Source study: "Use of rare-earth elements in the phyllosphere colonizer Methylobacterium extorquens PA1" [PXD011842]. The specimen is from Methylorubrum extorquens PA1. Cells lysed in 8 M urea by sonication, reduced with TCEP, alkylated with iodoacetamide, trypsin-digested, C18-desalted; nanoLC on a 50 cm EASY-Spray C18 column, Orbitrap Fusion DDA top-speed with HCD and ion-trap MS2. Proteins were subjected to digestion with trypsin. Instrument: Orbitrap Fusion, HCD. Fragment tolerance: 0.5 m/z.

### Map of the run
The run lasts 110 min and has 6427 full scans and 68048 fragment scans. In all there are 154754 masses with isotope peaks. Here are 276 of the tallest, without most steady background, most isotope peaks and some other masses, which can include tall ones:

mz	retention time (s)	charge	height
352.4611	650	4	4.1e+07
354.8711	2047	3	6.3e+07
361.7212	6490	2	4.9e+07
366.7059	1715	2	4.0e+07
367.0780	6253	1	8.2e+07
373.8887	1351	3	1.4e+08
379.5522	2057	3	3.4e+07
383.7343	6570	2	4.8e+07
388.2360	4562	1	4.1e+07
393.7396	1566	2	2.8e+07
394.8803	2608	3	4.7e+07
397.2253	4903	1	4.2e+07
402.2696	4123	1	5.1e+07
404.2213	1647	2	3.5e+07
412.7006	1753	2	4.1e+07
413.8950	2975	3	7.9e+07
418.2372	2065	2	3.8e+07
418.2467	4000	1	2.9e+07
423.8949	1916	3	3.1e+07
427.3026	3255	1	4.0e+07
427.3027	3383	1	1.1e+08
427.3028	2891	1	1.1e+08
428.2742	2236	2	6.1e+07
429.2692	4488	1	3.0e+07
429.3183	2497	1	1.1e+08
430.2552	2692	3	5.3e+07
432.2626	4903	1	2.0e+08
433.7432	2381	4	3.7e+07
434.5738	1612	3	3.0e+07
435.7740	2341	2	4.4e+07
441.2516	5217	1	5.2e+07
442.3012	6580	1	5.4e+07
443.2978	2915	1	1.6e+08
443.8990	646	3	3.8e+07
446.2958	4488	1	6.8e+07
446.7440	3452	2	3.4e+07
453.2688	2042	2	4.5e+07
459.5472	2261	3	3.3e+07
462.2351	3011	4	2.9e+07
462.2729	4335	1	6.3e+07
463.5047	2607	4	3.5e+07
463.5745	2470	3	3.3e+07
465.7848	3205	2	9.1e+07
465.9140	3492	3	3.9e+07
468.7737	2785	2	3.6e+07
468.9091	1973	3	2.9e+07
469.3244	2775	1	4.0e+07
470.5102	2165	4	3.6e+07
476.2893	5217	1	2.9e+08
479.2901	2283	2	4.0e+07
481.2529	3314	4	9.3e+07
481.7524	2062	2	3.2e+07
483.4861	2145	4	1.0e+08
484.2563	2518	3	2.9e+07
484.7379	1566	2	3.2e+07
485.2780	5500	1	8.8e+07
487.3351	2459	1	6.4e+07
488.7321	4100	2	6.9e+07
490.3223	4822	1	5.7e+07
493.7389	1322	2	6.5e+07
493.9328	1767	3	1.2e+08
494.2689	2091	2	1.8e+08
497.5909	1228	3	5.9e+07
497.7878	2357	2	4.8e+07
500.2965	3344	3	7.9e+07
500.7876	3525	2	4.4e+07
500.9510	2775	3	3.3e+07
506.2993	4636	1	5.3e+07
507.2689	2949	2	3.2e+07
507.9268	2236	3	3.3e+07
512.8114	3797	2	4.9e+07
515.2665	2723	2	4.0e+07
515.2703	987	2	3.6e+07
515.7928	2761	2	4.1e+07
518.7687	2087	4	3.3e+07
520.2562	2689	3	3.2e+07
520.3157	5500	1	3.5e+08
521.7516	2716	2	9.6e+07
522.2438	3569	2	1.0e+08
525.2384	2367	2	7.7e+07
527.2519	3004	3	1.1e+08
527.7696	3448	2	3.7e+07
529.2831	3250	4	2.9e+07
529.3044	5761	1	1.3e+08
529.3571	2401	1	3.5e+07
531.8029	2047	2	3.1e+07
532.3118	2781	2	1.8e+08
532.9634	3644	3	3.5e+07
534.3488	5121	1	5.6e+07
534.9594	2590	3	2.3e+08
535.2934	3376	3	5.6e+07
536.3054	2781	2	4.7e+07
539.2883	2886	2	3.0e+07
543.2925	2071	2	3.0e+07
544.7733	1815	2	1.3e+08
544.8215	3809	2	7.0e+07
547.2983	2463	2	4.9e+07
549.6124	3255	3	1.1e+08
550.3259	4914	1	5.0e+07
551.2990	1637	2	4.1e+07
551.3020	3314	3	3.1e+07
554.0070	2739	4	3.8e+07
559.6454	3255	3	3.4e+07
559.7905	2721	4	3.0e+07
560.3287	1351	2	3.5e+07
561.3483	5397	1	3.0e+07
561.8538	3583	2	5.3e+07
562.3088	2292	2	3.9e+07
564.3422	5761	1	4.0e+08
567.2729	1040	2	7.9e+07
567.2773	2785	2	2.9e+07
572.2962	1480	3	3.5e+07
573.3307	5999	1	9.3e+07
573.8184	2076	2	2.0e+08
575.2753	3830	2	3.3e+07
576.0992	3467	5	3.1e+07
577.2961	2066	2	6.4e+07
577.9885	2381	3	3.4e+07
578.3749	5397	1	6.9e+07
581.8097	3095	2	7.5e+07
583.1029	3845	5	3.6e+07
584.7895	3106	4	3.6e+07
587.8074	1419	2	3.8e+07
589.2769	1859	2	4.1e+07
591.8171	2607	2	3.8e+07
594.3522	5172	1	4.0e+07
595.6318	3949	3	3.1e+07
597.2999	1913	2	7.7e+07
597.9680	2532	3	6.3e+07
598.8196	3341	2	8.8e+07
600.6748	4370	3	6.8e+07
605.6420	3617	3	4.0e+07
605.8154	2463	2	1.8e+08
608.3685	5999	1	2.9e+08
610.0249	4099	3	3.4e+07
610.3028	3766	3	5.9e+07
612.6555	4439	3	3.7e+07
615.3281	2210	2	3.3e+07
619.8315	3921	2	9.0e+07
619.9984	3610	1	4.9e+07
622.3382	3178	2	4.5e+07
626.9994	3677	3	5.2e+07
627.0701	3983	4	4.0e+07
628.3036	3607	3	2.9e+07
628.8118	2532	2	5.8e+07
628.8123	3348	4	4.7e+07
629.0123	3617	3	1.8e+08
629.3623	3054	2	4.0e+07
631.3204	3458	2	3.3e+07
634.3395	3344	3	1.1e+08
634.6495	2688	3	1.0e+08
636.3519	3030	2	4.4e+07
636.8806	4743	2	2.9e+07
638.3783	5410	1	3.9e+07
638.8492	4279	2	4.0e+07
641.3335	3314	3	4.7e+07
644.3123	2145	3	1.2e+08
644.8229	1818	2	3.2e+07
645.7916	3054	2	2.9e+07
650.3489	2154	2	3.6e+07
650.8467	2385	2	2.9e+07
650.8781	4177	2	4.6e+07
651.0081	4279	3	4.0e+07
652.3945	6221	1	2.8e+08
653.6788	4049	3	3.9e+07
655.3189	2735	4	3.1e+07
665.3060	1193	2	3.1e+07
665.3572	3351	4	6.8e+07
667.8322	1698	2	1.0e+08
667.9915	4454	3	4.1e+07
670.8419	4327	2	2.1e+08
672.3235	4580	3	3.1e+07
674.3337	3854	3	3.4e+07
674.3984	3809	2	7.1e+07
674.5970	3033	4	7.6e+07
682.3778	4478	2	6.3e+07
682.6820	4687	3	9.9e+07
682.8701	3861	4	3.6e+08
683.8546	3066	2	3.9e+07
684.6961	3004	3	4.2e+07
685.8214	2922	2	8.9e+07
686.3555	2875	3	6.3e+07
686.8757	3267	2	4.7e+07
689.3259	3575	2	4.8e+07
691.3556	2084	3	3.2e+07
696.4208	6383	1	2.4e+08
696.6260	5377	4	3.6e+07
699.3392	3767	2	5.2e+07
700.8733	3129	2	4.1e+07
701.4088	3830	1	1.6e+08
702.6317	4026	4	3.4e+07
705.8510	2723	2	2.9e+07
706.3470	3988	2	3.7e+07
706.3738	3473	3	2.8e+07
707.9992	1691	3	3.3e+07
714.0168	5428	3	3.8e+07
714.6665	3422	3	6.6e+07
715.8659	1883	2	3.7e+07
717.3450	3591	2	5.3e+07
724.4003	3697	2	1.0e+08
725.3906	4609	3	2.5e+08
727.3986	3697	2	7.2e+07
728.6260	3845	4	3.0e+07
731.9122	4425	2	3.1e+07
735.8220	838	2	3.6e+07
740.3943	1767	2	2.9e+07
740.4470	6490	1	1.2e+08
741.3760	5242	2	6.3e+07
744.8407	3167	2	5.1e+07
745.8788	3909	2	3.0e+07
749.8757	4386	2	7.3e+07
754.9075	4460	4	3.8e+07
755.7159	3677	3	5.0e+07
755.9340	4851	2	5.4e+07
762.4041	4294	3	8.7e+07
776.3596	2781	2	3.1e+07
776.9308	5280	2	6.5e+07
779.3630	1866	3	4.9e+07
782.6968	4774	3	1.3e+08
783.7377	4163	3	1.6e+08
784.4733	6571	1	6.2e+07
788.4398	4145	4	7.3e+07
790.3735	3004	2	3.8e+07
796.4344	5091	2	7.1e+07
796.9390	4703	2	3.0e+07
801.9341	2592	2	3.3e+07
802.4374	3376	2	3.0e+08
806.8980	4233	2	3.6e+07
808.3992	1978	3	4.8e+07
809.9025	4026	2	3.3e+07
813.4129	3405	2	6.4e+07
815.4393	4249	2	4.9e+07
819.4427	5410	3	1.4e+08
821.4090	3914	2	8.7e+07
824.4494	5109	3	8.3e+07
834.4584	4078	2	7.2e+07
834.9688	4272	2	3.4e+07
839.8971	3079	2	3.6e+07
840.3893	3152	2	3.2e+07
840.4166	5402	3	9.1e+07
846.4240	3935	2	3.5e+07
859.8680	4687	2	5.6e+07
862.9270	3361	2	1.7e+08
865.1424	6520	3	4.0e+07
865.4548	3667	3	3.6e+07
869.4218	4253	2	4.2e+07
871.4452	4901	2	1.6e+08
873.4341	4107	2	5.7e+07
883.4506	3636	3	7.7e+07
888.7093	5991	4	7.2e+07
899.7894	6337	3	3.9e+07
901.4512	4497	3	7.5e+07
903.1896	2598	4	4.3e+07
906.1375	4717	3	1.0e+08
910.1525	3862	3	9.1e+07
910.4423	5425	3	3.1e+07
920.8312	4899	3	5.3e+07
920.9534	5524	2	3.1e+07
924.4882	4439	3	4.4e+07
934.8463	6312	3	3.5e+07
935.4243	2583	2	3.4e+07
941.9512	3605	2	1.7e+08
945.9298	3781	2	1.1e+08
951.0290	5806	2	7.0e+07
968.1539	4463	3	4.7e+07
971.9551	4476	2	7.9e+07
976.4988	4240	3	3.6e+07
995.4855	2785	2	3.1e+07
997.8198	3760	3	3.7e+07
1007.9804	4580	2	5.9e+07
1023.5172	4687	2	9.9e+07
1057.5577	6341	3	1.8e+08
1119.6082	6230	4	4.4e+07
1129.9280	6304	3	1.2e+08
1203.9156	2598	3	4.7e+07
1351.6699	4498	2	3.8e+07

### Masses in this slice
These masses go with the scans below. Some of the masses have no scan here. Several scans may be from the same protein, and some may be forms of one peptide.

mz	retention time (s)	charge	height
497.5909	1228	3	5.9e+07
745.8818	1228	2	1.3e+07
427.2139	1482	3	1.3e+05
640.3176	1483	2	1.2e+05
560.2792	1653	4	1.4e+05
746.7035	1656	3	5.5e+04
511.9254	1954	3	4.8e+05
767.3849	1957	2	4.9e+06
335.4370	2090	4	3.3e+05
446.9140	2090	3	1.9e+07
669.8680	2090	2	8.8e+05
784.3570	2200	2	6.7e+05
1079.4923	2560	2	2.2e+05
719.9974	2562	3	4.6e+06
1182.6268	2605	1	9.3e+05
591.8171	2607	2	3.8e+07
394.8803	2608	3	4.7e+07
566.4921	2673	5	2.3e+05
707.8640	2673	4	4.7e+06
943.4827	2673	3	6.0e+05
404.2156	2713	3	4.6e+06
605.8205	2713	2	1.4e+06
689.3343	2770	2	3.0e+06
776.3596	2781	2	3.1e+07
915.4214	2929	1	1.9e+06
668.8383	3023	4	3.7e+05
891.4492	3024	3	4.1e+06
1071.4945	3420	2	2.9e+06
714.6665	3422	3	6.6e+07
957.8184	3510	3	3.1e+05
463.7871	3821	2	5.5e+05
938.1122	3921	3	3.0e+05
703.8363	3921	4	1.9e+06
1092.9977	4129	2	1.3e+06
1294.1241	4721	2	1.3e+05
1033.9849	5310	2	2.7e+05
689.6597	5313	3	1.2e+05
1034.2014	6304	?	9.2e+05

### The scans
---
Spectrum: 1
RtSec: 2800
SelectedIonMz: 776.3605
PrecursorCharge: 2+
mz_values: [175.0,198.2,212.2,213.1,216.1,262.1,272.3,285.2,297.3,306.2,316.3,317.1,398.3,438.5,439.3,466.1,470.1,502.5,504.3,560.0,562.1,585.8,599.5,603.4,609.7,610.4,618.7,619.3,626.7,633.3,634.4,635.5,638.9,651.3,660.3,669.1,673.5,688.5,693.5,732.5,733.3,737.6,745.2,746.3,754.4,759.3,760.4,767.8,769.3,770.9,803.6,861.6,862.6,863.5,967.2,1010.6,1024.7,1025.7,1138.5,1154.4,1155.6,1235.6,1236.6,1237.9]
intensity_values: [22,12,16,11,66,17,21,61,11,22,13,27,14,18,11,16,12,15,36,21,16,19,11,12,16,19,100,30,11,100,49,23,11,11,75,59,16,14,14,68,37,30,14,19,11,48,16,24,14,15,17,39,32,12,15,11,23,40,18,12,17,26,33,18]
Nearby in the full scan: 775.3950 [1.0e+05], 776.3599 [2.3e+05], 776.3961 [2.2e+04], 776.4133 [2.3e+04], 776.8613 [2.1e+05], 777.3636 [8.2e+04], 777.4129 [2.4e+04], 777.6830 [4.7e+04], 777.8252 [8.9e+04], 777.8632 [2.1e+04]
Best candidate: TNTPNYEVPTEMR [99%]
Assigned peaks:
y1+	175.0
b2+	216.1
y2+	306.2
b3+	317.1
y10++	618.7
y5+	633.3
y5+ isotope	634.4
y11++	669.1
y6+	732.5
y6+ isotope	733.3
y7+	861.6
y8+	1024.7
y9+	1138.5
y10+	1235.6

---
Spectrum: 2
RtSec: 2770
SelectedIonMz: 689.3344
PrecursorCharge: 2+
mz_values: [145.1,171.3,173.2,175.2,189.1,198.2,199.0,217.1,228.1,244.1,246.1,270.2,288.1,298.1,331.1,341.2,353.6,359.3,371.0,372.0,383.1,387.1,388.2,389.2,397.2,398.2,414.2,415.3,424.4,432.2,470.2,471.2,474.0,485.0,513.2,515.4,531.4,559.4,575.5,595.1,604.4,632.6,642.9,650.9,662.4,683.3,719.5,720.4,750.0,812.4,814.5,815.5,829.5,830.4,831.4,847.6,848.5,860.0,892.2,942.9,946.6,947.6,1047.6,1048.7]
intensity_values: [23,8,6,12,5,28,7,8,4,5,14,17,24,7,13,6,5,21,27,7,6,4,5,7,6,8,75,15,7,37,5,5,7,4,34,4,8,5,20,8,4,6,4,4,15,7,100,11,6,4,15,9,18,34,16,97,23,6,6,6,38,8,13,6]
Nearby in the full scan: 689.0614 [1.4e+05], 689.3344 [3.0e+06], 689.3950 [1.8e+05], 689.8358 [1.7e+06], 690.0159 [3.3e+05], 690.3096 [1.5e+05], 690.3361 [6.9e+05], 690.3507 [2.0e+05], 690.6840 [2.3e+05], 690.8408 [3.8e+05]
Best candidate: [Carbamyl]-TADTVQGSTDLAR [90%]
Assigned peaks:
b1+	145.1
y1+	175.2
b2-H2O+	198.2
y2-H2O+	228.1
y2+	246.1
b3+	331.1
y3-H2O+	341.2
y3+	359.3
b4-H2O+	414.2
b4-H2O+ isotope	415.3
y8++	424.4
b4+	432.2
b5-H2O+	513.2
b5+	531.4
y5+	575.5
y6+	662.4
y7+	719.5
y7+ isotope	720.4
y8-H2O+	829.5
y8+	847.6
y8+ isotope	848.5
y9+	946.6
y9+ isotope	947.6
y10+	1047.6
y10+ isotope	1048.7

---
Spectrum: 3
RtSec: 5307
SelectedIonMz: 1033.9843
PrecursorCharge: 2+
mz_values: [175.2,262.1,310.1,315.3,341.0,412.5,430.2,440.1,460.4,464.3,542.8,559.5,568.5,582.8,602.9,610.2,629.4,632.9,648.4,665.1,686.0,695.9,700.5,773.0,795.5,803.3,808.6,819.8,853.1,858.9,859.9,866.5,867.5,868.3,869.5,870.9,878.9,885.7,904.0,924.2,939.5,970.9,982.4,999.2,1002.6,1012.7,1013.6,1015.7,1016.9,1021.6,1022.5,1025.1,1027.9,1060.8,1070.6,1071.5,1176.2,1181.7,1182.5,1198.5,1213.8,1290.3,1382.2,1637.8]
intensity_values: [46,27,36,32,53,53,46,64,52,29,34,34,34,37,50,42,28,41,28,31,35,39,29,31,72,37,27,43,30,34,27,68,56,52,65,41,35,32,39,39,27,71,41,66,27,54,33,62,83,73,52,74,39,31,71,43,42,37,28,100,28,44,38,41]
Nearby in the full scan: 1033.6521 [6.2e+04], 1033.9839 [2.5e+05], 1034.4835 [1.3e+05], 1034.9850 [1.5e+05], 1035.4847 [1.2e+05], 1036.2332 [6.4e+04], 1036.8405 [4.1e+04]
Best candidate: SGGLDPDQVQGFAFGMGIDR [99%]
Assigned peaks:
y1+	175.2
b4+	315.3
b5+	430.2
y4+	460.4
y6+	648.4
y7+	795.5
y15++	819.8
y8+	866.5
b9+	869.5
parent-H2O++	1025.1
y10+	1070.6
y10+ isotope	1071.5
y11+	1198.5
y15+	1637.8

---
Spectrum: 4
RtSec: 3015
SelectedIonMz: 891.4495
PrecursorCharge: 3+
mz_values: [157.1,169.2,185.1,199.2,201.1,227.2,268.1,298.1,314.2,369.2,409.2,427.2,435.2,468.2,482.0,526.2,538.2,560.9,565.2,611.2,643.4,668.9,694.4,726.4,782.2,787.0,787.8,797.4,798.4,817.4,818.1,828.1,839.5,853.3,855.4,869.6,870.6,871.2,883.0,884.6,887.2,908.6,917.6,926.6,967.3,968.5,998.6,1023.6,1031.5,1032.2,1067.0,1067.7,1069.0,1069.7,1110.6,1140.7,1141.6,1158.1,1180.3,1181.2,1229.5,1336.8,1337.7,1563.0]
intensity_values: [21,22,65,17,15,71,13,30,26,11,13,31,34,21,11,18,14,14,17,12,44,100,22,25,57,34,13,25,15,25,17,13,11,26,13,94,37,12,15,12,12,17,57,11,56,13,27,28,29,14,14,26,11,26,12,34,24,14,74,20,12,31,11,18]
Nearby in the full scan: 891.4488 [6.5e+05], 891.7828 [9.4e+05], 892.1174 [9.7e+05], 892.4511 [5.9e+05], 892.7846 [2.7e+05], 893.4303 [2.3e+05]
Best candidate: IAEPEAEVEAAPEPVAAEPEPAAEKK [99%]
Assigned peaks:
b2+	185.1
b3+	314.2
y6+	643.4
y13++ or b13++	668.9
y15++	782.2
y16++	817.4
b8+	839.5
y17++	853.3
y8+	869.6
y8+ isotope	870.6
y18-H2O++	908.6
y18++	917.6
y19++	967.3
b9+	968.5
y9+	998.6
y20++	1031.5
y21++	1067.0
y10+	1069.7
b11+	1110.6
y11+	1140.7
y11+ isotope	1141.6
y23++	1180.3
y13+	1336.8
y13+ isotope	1337.7
y15+	1563.0

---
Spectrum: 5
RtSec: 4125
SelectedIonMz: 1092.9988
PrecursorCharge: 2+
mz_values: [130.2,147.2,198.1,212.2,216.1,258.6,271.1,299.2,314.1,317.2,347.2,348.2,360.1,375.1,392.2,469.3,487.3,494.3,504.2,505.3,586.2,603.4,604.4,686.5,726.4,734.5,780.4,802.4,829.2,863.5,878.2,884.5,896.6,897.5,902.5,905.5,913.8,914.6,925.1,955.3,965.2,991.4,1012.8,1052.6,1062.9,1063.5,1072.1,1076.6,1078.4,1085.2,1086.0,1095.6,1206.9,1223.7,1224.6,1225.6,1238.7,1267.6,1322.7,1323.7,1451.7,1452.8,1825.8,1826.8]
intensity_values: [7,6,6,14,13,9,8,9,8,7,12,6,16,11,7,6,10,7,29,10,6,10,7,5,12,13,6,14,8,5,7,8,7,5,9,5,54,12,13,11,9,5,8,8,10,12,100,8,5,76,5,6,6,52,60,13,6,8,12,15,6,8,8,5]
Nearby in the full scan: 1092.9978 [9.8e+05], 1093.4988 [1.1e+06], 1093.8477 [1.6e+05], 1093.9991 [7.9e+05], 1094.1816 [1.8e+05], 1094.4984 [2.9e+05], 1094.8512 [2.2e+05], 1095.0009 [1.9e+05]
Best candidate: no confident match

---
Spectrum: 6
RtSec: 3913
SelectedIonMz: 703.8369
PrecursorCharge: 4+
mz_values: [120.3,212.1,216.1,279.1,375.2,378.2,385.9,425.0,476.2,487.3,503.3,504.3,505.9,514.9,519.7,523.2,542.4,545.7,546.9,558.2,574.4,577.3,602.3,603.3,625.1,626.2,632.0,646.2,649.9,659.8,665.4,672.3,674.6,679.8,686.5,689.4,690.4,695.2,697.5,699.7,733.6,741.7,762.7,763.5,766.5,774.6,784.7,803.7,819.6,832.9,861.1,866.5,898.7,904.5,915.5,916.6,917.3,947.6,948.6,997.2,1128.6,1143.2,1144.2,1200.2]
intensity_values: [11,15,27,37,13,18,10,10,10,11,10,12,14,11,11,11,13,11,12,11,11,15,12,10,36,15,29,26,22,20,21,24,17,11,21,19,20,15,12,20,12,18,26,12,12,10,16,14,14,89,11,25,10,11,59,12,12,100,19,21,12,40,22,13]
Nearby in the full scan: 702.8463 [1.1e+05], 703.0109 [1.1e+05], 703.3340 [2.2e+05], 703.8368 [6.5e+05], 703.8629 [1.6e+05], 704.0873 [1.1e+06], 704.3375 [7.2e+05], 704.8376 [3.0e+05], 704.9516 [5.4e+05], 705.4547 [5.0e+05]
Best candidate: TNTPNYEVPTEMRDFAEKSVEQAR [90%]
Assigned peaks:
b2+	216.1
y4+	503.3
y13+++	523.2
y5+	602.3
y6-NH3+	672.3
y6+ or b12++	689.4
parent-H2O++++	699.7
y19+++	762.7
y21+++	832.9
y16++	947.6
y17++	997.2
y19++	1143.2
y20++	1200.2

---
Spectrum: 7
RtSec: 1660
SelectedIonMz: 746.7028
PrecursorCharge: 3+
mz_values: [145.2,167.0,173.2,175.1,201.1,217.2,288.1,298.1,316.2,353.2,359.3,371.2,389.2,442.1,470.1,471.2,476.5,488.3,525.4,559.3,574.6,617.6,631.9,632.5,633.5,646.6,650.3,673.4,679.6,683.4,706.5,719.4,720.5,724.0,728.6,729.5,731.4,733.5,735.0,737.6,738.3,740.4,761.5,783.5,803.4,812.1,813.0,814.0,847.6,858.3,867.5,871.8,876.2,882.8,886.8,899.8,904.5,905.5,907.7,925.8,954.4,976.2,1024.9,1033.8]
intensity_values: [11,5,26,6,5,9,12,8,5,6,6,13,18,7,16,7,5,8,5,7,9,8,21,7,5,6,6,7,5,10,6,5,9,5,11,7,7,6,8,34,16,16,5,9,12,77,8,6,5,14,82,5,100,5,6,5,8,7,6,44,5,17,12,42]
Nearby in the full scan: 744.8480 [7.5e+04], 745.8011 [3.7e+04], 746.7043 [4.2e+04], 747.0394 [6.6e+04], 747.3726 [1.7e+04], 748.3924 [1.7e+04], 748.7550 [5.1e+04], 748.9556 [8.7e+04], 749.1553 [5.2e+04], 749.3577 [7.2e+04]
Best candidate: TADTVQGSTDLARSNATSISSR [90%]
Assigned peaks:
b2+	173.2
b3+	288.1
b4-H2O+	371.2
b4+	389.2
b5-H2O+	470.1
b5-H2O+ isotope	471.2
b5+	488.3
y18+++	617.6
y12++	631.9
b7+	673.4
y14++	740.4
y15++	783.5
y16++	812.1
y17++	876.2
y9-H2O+	904.5
y18++	925.8
y19++	976.2
y20++	1033.8

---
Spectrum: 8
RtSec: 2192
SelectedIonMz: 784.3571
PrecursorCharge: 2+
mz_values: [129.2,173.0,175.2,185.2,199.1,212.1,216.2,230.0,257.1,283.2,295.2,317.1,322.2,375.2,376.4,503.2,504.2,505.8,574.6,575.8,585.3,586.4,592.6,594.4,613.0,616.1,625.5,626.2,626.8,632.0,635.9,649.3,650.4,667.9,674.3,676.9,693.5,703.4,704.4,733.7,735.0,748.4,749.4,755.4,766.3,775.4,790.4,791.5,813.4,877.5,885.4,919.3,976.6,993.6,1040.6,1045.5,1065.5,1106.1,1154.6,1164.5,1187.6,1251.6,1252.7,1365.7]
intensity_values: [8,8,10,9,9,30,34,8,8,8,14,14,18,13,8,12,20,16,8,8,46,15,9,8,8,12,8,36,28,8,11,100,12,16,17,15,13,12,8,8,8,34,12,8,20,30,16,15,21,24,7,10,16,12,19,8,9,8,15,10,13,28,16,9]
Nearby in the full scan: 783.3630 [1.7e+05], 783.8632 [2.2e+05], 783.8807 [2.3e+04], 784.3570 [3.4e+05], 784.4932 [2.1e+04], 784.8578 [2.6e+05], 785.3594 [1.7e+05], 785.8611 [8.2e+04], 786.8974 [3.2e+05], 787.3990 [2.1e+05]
Against scan 1, the neutral mass is about 15.99 Da heavier. The peaks in common include that scan's b2+, b3+ and y1+. Shifted by that mass: scan 1's y2+ to 322.2, y5+ to 649.3, y6+ to 748.4, y7+ to 877.5, y8+ to 1040.6.
Best candidate: TNTPNYEVPTEM[Oxidation]R [99%]
Assigned peaks:
y1+	175.2
b2-NH3+	199.1
b2+	216.2
b3+	317.1
y2+	322.2
y10++	626.2
y5+	649.3
y5+ isotope	650.4
b6-NH3+	674.3
y11++	676.9
y6+	748.4
y6+ isotope	749.4
parent-H2O++	775.4
y7+	877.5
y8+	1040.6
y9+	1154.6
y10+	1251.6
y10+ isotope	1252.7
a12+	1365.7

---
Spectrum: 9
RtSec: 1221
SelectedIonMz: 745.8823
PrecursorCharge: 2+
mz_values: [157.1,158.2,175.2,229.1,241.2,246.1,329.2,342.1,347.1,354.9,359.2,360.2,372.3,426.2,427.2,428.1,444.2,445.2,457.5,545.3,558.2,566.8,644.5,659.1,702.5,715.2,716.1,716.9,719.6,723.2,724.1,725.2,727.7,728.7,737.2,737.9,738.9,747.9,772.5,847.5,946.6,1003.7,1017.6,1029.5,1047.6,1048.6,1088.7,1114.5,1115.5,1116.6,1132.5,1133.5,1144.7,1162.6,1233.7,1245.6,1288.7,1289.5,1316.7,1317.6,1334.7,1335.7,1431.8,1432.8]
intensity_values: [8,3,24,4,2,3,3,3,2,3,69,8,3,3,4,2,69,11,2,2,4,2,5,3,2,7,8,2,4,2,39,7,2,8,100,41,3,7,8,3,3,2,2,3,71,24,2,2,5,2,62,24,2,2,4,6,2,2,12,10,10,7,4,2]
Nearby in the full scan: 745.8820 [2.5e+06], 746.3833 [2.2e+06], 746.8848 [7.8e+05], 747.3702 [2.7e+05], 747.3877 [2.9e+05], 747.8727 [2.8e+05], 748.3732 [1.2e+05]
Against scan 2, the neutral mass is about 113.10 Da heavier. The peaks in common include that scan's y1+, y2+, y3+, y8+, y9+ and y10+. Shifted by that mass: that scan's b3+ to 444.2 (b4+ here), b4+ to 545.3 (b5+ here).
Best candidate: RTADTVQGSTDLAR [99%]
Assigned peaks:
y1-H2O+	157.1
y1+	175.2
y2-NH3+	229.1
b2-NH3+	241.2
y2+	246.1
b3+	329.2
y3+	359.2
b4-H2O+	426.2
b4-NH3+	427.2
b4+	444.2
b4+ isotope	445.2
b5+	545.3
b11++	566.8
parent-H2O++	737.2
b7+	772.5
y8+	847.5
y9+	946.6
b10+	1017.6
y10-H2O+	1029.5
y10+	1047.6
y10+ isotope	1048.6
b11-H2O+	1114.5
b11-NH3+	1115.5
b11-NH3+ isotope	1116.6
b11+	1132.5
b11+ isotope	1133.5
y11-H2O+	1144.7
y11+	1162.6
y12+	1233.7
b12+	1245.6
b13+	1316.7
b13+ isotope	1317.6
y13+	1334.7
y13+ isotope	1335.7

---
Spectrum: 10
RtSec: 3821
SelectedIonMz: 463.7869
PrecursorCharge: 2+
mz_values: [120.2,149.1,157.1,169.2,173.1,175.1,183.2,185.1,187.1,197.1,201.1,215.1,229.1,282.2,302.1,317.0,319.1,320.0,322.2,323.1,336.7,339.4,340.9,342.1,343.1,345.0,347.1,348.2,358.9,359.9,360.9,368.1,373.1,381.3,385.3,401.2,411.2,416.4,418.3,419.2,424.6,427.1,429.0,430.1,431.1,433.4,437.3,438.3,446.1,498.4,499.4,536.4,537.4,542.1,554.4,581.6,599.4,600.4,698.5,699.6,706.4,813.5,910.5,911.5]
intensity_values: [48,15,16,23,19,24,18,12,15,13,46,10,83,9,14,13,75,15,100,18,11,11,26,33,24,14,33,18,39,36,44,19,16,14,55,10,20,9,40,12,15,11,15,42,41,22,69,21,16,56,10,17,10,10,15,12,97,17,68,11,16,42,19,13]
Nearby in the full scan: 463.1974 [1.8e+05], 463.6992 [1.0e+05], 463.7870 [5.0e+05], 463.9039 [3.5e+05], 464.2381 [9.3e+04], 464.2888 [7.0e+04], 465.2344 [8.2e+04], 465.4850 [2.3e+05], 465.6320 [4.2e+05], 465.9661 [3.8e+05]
Best candidate: IDVTLPLR [99%]
Assigned peaks:
y1-H2O+	157.1
y1+	175.1
a2+	201.1
b2+	229.1
y3+	385.3
a4+	401.2
b4-H2O+	411.2
y4+	498.4
y4+ isotope	499.4
y5+	599.4
y5+ isotope	600.4
y6+	698.5
y6+ isotope	699.6
y7+	813.5

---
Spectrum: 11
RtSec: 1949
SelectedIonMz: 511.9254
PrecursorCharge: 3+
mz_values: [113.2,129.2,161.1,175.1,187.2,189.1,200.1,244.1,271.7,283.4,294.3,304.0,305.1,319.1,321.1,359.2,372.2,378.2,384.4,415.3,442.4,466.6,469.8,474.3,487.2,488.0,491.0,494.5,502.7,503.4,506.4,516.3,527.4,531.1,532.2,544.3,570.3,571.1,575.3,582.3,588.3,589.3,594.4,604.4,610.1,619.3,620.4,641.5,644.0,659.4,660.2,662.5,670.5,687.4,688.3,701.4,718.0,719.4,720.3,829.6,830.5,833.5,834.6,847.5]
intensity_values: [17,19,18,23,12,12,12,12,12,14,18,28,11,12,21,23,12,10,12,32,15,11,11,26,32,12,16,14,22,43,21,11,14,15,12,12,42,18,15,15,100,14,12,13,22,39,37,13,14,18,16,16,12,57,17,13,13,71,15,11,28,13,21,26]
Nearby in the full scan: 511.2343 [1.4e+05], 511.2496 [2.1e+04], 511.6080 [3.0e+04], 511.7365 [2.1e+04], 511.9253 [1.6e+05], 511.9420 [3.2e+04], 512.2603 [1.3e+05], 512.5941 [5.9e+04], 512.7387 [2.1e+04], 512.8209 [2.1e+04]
Relative to scan 9, this peptide measures about 43.00 Da heavier. The peaks in common include scan 9's y1+, y3+ and y8+. Shifted by that mass: scan 9's b3+ to 372.2, b4+ to 487.2.
Best candidate: [Carbamyl]-RTADTVQGSTDLAR [90%]
Assigned peaks:
y1+	175.1
b1+	200.1
y3+	359.2
b3+	372.2
y8-H2O++	415.3
y4+	474.3
b4+	487.2
b5-H2O+	570.3
b5-H2O+ isotope	571.1
y5+	575.3
b5+ or b11++	588.3
y6+	662.5
b6+	687.4
b6+ isotope	688.3
y7+	719.4
y7+ isotope	720.3
y8+	847.5

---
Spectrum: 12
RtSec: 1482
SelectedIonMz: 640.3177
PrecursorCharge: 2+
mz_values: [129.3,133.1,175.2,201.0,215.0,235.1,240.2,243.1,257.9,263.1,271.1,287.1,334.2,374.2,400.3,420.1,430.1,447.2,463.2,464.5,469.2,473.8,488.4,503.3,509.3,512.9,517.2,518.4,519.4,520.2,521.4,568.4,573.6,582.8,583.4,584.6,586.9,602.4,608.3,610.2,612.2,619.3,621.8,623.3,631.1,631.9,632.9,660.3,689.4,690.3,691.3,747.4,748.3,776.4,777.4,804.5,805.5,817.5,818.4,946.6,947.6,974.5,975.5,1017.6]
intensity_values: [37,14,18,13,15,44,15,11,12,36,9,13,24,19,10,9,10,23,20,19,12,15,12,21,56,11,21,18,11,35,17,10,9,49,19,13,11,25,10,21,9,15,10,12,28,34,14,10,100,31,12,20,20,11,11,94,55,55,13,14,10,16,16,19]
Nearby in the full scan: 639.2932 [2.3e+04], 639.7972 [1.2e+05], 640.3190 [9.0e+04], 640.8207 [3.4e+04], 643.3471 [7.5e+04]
Best candidate: DFAEKSVEQAR [99%]
Assigned peaks:
y1+	175.2
a2+	235.1
b2+	263.1
b3+	334.2
y3+	374.2
b4+	463.2
y8++	473.8
y4+	503.3
y9++	509.3
y10++	582.8
y5+	602.4
b6-H2O+	660.3
y6+	689.4
y6+ isotope	690.3
y7+	817.5
y7+ isotope	818.4
y8+	946.6
y8+ isotope	947.6
y9+	1017.6

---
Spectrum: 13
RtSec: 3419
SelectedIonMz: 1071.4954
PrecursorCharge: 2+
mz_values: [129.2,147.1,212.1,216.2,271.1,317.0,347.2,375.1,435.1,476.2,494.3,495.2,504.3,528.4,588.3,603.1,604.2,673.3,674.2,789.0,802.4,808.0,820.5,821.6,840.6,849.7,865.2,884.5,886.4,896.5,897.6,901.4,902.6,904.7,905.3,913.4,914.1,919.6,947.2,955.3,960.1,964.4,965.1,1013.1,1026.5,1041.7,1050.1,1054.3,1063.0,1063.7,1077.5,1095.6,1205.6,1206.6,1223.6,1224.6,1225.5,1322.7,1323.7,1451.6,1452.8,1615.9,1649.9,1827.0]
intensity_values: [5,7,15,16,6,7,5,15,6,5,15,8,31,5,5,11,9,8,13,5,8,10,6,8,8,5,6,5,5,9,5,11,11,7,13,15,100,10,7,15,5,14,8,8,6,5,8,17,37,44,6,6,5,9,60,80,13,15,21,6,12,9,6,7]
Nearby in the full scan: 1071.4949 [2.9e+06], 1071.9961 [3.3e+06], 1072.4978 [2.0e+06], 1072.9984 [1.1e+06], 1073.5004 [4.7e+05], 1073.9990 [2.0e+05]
Compared with scan 1, this peptide measures about 590.27 Da heavier. Shared peaks include that scan's b2+. Moved by the same mass, divided by the ion's charge: that scan's y2+ to 896.5 (y7+ here), y5+ to 1223.6 (y10+ here), y6+ to 1322.7 (y11+ here), y7+ to 1451.6 (y12+ here), y10++ to 913.4 (y15++ here).
Best candidate: TNTPNYEVPTEMRDFAEK [99%]
Assigned peaks:
y1-H2O+	129.2
y1+	147.1
b2+	216.2
y3+	347.2
y4-H2O+	476.2
y4+	494.3
b5+	528.4
b6-H2O+	673.3
b6-NH3+	674.2
b7-H2O+	802.4
y13++	808.0
b7+	820.5
y14++	865.2
y7+	896.5
y7+ isotope	897.6
b8-H2O+	901.4
y15++	913.4
b8+	919.6
y16-H2O++	955.3
y16++	964.4
y10-H2O+	1205.6
y10-NH3+	1206.6
y10+	1223.6
y11+	1322.7
y12+	1451.6

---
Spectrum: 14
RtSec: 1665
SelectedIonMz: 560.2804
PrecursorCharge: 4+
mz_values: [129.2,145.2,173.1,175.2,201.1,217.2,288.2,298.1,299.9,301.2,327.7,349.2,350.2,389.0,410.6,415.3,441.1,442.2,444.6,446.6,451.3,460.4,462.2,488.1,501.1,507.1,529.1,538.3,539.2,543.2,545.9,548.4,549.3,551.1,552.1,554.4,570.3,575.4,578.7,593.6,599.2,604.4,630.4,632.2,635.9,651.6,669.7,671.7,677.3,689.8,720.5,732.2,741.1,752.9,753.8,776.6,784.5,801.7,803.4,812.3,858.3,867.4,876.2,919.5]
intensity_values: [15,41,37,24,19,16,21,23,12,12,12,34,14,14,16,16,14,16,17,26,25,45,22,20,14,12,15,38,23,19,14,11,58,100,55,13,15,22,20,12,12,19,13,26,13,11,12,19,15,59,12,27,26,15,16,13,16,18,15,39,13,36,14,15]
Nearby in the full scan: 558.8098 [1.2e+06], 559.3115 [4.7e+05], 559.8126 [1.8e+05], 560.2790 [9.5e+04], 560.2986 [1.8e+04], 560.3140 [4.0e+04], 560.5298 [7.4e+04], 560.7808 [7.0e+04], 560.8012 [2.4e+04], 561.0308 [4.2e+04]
The same neutral mass as scan 7, in a different charge state and at about the same time. Shared peaks include that scan's b2+, b3+, y16++ and y17++.
Best candidate: TADTVQGSTDLARSNATSISSR [99%]
Assigned peaks:
a2+	145.2
b2+	173.1
y1+	175.2
b3+	288.2
y3+	349.2
y4+	462.2
y5+	549.3
y11++	575.4
y13++ or y20+++	689.8
y16++	812.3
y17++	876.2

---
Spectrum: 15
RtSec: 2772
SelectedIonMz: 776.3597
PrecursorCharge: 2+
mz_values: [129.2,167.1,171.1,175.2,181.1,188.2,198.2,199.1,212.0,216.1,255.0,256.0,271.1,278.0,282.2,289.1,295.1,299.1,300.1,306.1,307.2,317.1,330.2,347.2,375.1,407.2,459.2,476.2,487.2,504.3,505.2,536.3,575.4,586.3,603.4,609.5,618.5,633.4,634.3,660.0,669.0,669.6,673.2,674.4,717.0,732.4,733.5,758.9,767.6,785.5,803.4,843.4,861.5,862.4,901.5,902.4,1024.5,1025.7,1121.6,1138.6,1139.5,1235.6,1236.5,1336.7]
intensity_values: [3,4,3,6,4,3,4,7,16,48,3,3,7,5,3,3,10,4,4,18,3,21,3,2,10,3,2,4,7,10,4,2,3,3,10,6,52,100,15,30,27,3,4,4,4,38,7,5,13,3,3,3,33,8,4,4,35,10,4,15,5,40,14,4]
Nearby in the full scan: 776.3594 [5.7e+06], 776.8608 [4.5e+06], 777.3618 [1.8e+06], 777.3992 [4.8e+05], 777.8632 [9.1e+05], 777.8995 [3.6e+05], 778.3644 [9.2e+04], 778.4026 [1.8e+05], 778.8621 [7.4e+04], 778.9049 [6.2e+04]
The same precursor as scan 1 and at about the same time. Recurring here: scan 1's y5+, y6+, y7+, y8+, y9+, y10+, y10++ and y11++.
Best candidate: TNTPNYEVPTEMR [99%]
Assigned peaks:
y1+	175.2
a2+	188.2
b2-H2O+	198.2
b2-NH3+	199.1
b2+	216.1
b3-H2O+	299.1
b3-NH3+	300.1
y2+	306.1
b3+	317.1
y4+	536.3
y10++	618.5
y5+	633.4
y5+ isotope	634.3
y11-H2O++	660.0
y11++	669.0
y6+	732.4
y6+ isotope	733.5
parent-H2O++	767.6
b7-NH3+	803.4
y7-H2O+	843.4
y7+	861.5
y7+ isotope	862.4
b8-H2O+	901.5
b8-NH3+	902.4
y8+	1024.5
y8+ isotope	1025.7
y9-NH3+	1121.6
y9+	1138.6
y9+ isotope	1139.5
y10+	1235.6
y10+ isotope	1236.5
y11+	1336.7

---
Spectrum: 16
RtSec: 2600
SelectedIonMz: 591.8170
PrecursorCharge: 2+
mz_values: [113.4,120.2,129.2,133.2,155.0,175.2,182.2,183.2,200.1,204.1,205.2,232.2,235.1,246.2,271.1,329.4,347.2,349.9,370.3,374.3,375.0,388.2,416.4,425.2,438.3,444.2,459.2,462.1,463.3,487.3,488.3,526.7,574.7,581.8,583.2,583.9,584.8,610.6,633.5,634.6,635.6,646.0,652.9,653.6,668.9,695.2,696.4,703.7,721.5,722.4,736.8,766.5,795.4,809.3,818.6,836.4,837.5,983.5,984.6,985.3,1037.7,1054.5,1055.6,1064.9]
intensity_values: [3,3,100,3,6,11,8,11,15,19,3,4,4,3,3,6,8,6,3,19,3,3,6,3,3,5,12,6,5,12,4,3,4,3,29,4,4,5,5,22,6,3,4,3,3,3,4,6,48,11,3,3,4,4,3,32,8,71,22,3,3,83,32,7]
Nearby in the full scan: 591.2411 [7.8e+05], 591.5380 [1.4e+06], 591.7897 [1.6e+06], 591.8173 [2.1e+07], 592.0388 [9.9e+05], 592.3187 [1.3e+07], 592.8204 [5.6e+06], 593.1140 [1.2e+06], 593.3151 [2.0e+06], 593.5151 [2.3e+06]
Best candidate: KAFDSFIGAAR [99%]
Assigned peaks:
imm(F)	120.2
y1+	175.2
b2-H2O+	182.2
b2-NH3+	183.2
b2+	200.1
y2+	246.2
b3+	347.2
y4+	374.3
b4-H2O+	444.2
b4+	462.1
y5+	487.3
y5+ isotope	488.3
parent-H2O++	583.2
y6+	634.6
y6+ isotope	635.6
b6+	696.4
y7+	721.5
y7+ isotope	722.4
b7+	809.3
y8+	836.4
y8+ isotope	837.5
y9+	983.5
y9+ isotope	984.6
y10+	1054.5
y10+ isotope	1055.6

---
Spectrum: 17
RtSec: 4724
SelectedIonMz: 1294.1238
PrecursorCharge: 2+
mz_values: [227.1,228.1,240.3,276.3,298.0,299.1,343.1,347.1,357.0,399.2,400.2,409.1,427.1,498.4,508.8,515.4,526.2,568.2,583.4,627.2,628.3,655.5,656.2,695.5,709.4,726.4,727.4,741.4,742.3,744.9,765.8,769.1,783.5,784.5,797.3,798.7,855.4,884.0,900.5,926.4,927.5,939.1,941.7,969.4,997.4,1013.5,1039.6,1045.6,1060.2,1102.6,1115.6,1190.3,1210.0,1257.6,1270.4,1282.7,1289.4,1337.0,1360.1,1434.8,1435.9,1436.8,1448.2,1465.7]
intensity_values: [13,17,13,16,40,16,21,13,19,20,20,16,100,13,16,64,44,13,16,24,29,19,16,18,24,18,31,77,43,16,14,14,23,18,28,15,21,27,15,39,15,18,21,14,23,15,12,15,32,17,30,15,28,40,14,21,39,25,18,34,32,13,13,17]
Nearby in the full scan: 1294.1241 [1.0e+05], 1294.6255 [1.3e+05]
Best candidate: [Carbamyl]-IAEPEAEVEAAPEPVAAEPEPAAEK [35%]
Assigned peaks:
b2+	228.1
y2+	276.3
y3+	347.1
b3+	357.0
y5-NH3+	498.4
y5+	515.4
b5+	583.4
y7+	741.4
y7+ isotope	742.3
b7+	783.5
y9+	941.7
y14+	1434.8
y14+ isotope	1435.9

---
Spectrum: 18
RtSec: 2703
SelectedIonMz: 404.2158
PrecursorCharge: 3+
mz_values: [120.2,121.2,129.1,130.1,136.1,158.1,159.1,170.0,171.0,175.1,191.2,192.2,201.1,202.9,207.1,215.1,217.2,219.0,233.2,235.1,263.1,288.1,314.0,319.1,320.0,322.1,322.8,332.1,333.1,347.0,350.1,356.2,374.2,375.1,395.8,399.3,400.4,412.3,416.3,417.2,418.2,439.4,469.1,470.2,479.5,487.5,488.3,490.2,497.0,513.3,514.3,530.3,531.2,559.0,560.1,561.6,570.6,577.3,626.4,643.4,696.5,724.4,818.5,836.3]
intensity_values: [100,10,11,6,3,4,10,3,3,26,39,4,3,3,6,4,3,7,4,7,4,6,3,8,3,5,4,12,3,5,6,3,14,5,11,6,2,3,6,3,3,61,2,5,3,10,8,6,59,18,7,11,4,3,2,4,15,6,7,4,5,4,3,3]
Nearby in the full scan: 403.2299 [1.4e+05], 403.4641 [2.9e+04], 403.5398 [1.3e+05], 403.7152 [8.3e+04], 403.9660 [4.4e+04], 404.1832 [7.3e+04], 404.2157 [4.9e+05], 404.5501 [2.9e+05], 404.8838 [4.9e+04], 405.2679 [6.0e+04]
Best candidate: AFDSFIGAARR [99%]
Assigned peaks:
imm(F)	120.2
y1+	175.1
a2+	191.2
b2+	219.0
y6++	322.1
b6-H2O++	332.1
y7++	395.8
y8++	439.4
y9++	497.0
y5-NH3+	513.3
y5-NH3+ isotope	514.3
y5+	530.3
y5+ isotope	531.2
y10++	570.6
y6+	643.4

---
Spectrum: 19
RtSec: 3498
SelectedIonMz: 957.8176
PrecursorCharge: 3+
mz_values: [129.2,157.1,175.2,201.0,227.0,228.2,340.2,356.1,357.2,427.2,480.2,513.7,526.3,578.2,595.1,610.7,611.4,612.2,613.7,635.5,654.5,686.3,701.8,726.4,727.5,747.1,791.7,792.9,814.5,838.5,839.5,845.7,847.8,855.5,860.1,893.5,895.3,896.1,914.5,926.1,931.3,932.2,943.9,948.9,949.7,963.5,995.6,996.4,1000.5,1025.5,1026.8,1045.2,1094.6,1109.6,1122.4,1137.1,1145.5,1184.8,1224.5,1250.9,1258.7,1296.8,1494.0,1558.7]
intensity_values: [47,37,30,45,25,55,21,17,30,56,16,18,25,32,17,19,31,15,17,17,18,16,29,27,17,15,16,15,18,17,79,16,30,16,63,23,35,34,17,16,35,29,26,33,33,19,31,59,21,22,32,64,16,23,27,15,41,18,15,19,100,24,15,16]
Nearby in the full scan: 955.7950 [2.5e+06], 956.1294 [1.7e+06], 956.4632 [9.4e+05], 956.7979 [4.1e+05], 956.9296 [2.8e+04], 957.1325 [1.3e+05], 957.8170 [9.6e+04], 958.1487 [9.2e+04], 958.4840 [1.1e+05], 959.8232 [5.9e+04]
Best candidate: [Carbamyl]-IAEPEAEVEAAPEPVAAEPEPAAEKKR [80%]
Assigned peaks:
a1+	129.2
b1+	157.1
y1+	175.2
b2+	228.2
b3+	357.2
y9++	513.7
b6+	654.5
y14++	747.1
y24+++	839.5
y16++	860.1
y17++	895.3
y18++	931.3
b19-H2O++	963.5
y19++	995.6
y9+	1025.5
y20++	1045.2
y21++	1109.6
y22++	1145.5
y12+	1296.8

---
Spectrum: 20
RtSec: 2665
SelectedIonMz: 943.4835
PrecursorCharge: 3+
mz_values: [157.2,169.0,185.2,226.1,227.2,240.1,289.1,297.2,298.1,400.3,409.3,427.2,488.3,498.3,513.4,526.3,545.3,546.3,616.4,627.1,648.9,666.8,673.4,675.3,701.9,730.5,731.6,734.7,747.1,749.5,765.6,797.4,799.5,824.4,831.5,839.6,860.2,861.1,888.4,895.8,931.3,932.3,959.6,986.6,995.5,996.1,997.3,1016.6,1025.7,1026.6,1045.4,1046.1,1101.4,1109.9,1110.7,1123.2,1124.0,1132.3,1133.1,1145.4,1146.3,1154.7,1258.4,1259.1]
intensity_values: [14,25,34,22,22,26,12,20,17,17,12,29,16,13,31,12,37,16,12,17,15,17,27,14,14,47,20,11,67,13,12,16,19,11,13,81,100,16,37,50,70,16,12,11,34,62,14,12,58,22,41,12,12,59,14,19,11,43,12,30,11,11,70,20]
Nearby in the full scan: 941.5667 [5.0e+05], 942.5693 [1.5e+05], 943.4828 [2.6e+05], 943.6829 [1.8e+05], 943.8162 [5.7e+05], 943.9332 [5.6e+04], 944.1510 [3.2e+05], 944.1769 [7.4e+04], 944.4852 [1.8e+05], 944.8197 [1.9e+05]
Compared with scan 4, the neutral mass is about 156.10 Da heavier. Recurring here: scan 4's b2+, b8+ and b11+. Moved by the same mass, divided by the ion's charge: that scan's y6+ to 799.5 (y7+ here), y8+ to 1025.7 (y9+ here), y9+ to 1154.7 (y10+ here), y15++ to 860.2 (y16++ here), y16++ to 895.8 (y17++ here).
Best candidate: IAEPEAEVEAAPEPVAAEPEPAAEKKR [99%]
Assigned peaks:
a2+ or y1-H2O+	157.2
b2+	185.2
y9++	513.4
y12++	648.9
y14++	747.1
y7+	799.5
b8+	839.6
y16++	860.2
y17++	895.8
y18++	931.3
y19++	995.5
y9+	1025.7
y9+ isotope	1026.6
y20++	1045.4
y21++	1109.9
b11+	1110.7
y22++	1145.4
y10+	1154.7
y24++	1258.4

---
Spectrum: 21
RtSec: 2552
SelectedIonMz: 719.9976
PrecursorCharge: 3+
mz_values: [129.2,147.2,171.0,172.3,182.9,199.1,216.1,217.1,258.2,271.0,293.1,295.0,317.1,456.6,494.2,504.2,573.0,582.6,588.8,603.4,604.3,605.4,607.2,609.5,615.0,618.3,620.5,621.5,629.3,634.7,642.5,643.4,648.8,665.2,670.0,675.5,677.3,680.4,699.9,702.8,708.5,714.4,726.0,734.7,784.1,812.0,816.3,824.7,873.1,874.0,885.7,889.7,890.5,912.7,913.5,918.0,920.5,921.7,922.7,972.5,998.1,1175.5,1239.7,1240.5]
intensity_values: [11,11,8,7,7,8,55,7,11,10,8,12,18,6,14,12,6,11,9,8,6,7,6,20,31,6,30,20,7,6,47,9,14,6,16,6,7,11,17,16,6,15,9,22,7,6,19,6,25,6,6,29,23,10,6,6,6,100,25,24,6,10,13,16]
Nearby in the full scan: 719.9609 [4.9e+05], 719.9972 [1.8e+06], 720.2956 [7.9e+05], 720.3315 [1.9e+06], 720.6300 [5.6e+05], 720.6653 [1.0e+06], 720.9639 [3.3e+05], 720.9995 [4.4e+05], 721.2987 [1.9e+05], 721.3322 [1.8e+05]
Compared with scan 13, the neutral mass is about 15.99 Da heavier. The peaks in common include scan 13's b2+, y1+ and y4+. Shifted by that mass, divided by the ion's charge: scan 13's y10+ to 1239.7, y13++ to 816.3, y14++ to 873.1, y15++ to 921.7.
Best candidate: TNTPNYEVPTEM[Oxidation]RDFAEK [99%]
Assigned peaks:
y1-H2O+	129.2
y1+	147.2
b2-NH3+	199.1
b2+	216.1
y2-H2O+	258.2
b3+	317.1
y7++	456.6
y4+	494.2
y14+++	582.6
b11-H2O++ or y15+++	615.0
y10++	620.5
y16-H2O+++	642.5
y11++	670.0
y12++	734.7
y13++	816.3
y14++	873.1
y15++	921.7
y10+	1239.7

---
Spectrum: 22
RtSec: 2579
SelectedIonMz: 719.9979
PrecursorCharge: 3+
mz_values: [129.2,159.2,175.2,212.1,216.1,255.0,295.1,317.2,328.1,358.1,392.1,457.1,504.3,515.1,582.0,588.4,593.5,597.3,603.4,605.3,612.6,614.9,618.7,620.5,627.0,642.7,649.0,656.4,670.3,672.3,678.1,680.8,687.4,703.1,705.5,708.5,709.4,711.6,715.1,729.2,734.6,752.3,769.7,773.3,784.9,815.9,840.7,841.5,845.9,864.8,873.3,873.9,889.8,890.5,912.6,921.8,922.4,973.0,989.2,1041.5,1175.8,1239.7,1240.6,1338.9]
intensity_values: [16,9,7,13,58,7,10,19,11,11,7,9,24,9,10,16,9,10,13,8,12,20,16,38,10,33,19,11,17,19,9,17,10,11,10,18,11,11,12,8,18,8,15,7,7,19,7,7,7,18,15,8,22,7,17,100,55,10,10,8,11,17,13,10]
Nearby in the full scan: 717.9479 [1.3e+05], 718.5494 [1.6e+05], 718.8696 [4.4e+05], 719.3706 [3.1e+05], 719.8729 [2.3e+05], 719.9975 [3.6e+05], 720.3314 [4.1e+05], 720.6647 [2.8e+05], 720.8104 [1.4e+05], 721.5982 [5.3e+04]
The same precursor as scan 21 and at about the same time. The peaks in common include that scan's b2+, b3+, y10+, y10++, y12++, y13++, y14++ and y15++.
Best candidate: TNTPNYEVPTEM[Oxidation]RDFAEK [99%]
Assigned peaks:
y1-H2O+	129.2
b2+	216.1
b3+	317.2
y15+++ or b11-H2O++	614.9
y10++	620.5
y16-H2O+++ or y16-NH3+++	642.7
y12++	734.6
y13++	815.9
y14++	873.3
y7+	912.6
y15++	921.8
y8+	1041.5
y10+	1239.7
y10+ isotope	1240.6

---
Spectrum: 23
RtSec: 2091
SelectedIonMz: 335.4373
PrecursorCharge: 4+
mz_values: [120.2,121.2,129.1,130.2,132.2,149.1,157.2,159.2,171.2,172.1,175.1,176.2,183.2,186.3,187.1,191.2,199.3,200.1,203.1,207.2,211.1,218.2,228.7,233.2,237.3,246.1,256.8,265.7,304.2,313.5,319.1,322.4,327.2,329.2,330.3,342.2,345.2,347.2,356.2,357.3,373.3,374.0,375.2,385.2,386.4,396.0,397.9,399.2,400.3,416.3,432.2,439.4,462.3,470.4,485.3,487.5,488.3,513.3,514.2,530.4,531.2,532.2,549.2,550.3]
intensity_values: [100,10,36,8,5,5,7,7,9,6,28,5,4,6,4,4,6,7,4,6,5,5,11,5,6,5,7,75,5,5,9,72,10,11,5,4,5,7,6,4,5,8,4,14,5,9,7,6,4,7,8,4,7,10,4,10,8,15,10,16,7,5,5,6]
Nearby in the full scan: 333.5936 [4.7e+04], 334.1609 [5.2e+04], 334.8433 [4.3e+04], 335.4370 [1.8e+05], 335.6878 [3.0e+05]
Against scan 18, this peptide measures about 128.09 Da heavier. Recurring here: scan 18's y1+, y5+, y6++ and y7++. Shifted by that mass: scan 18's b2+ to 347.2 (b3+ here).
Best candidate: KAFDSFIGAARR [99%]
Assigned peaks:
imm(F)	120.2
y1+	175.1
b2+	200.1
y5++	265.7
a3+	319.1
y6++	322.4
b3-H2O+	329.2
b3+	347.2
y3-NH3+	385.2
y3-NH3+ isotope	386.4
y7++	396.0
b4+	462.3
y5-NH3+	513.3
y5+	530.4

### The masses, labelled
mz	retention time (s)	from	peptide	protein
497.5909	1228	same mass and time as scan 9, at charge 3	RTADTVQGSTDLAR	gap
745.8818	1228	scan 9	RTADTVQGSTDLAR	gap
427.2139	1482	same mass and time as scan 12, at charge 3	DFAEKSVEQAR	gap
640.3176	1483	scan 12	DFAEKSVEQAR	gap
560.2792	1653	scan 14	TADTVQGSTDLARSNATSISSR	gap
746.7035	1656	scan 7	TADTVQGSTDLARSNATSISSR	gap
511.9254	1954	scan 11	[Carbamyl]-RTADTVQGSTDLAR	gap
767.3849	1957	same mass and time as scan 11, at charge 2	[Carbamyl]-RTADTVQGSTDLAR	gap
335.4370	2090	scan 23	KAFDSFIGAARR	gap
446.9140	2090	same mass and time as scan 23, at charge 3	KAFDSFIGAARR	gap
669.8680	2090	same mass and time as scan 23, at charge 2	KAFDSFIGAARR	gap
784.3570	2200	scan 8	TNTPNYEVPTEM[Oxidation]R	gap
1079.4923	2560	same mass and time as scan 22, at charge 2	TNTPNYEVPTEM[Oxidation]RDFAEK	gap
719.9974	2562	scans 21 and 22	TNTPNYEVPTEM[Oxidation]RDFAEK	gap
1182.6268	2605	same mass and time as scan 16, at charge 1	KAFDSFIGAAR	gap
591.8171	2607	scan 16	KAFDSFIGAAR	gap
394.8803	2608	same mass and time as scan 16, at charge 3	KAFDSFIGAAR	gap
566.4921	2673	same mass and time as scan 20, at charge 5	IAEPEAEVEAAPEPVAAEPEPAAEKKR	MucR family transcriptional regulator (A0A1S1P548)
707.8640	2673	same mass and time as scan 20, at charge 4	IAEPEAEVEAAPEPVAAEPEPAAEKKR	MucR family transcriptional regulator (A0A1S1P548)
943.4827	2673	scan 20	IAEPEAEVEAAPEPVAAEPEPAAEKKR	MucR family transcriptional regulator (A0A1S1P548)
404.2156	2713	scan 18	AFDSFIGAARR	gap
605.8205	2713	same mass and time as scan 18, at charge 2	AFDSFIGAARR	gap
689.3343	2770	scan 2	[Carbamyl]-TADTVQGSTDLAR	gap
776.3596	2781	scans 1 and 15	TNTPNYEVPTEMR	gap
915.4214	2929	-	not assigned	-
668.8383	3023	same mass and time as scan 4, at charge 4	IAEPEAEVEAAPEPVAAEPEPAAEKK	MucR family transcriptional regulator (A0A1S1P548)
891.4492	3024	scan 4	IAEPEAEVEAAPEPVAAEPEPAAEKK	MucR family transcriptional regulator (A0A1S1P548)
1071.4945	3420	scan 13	TNTPNYEVPTEMRDFAEK	gap
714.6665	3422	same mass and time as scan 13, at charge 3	TNTPNYEVPTEMRDFAEK	gap
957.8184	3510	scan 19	[Carbamyl]-IAEPEAEVEAAPEPVAAEPEPAAEKKR (uncertain)	MucR family transcriptional regulator (A0A1S1P548), if the peptide is right
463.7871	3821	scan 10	IDVTLPLR	pheS
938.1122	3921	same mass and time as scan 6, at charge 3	TNTPNYEVPTEMRDFAEKSVEQAR	gap
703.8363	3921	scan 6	TNTPNYEVPTEMRDFAEKSVEQAR	gap
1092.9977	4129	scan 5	not assigned	-
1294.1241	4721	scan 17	[Carbamyl]-IAEPEAEVEAAPEPVAAEPEPAAEK (only a guess)	MucR family transcriptional regulator (A0A1S1P548), if the peptide is right
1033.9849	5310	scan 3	SGGLDPDQVQGFAFGMGIDR	pheS
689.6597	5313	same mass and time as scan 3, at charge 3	SGGLDPDQVQGFAFGMGIDR	pheS
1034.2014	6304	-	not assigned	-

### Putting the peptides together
- Scans 1, 2, 6, 7, 8, 9, 11, 12, 13, 14, 15, 16, 18, 21, 22 and 23: 10 peptides of Granule-associated protein (gap, A0A1S1P557, Methylorubrum extorquens). These scans cover residues 2-59 of its 158 residues.
- Scans 3 and 10: 2 peptides of Phenylalanine--tRNA ligase alpha subunit (pheS, A0A2N9AUF0, Methylorubrum extorquens). These scans cover residues 91-98 and 299-318 of its 359 residues.
- Scans 4 and 20: 2 peptides of MucR family transcriptional regulator (BK022_13620, A0A1S1P548, Methylorubrum extorquens). These scans cover residues 141-167 of its 176 residues. Scans 17 and 19 may belong here too.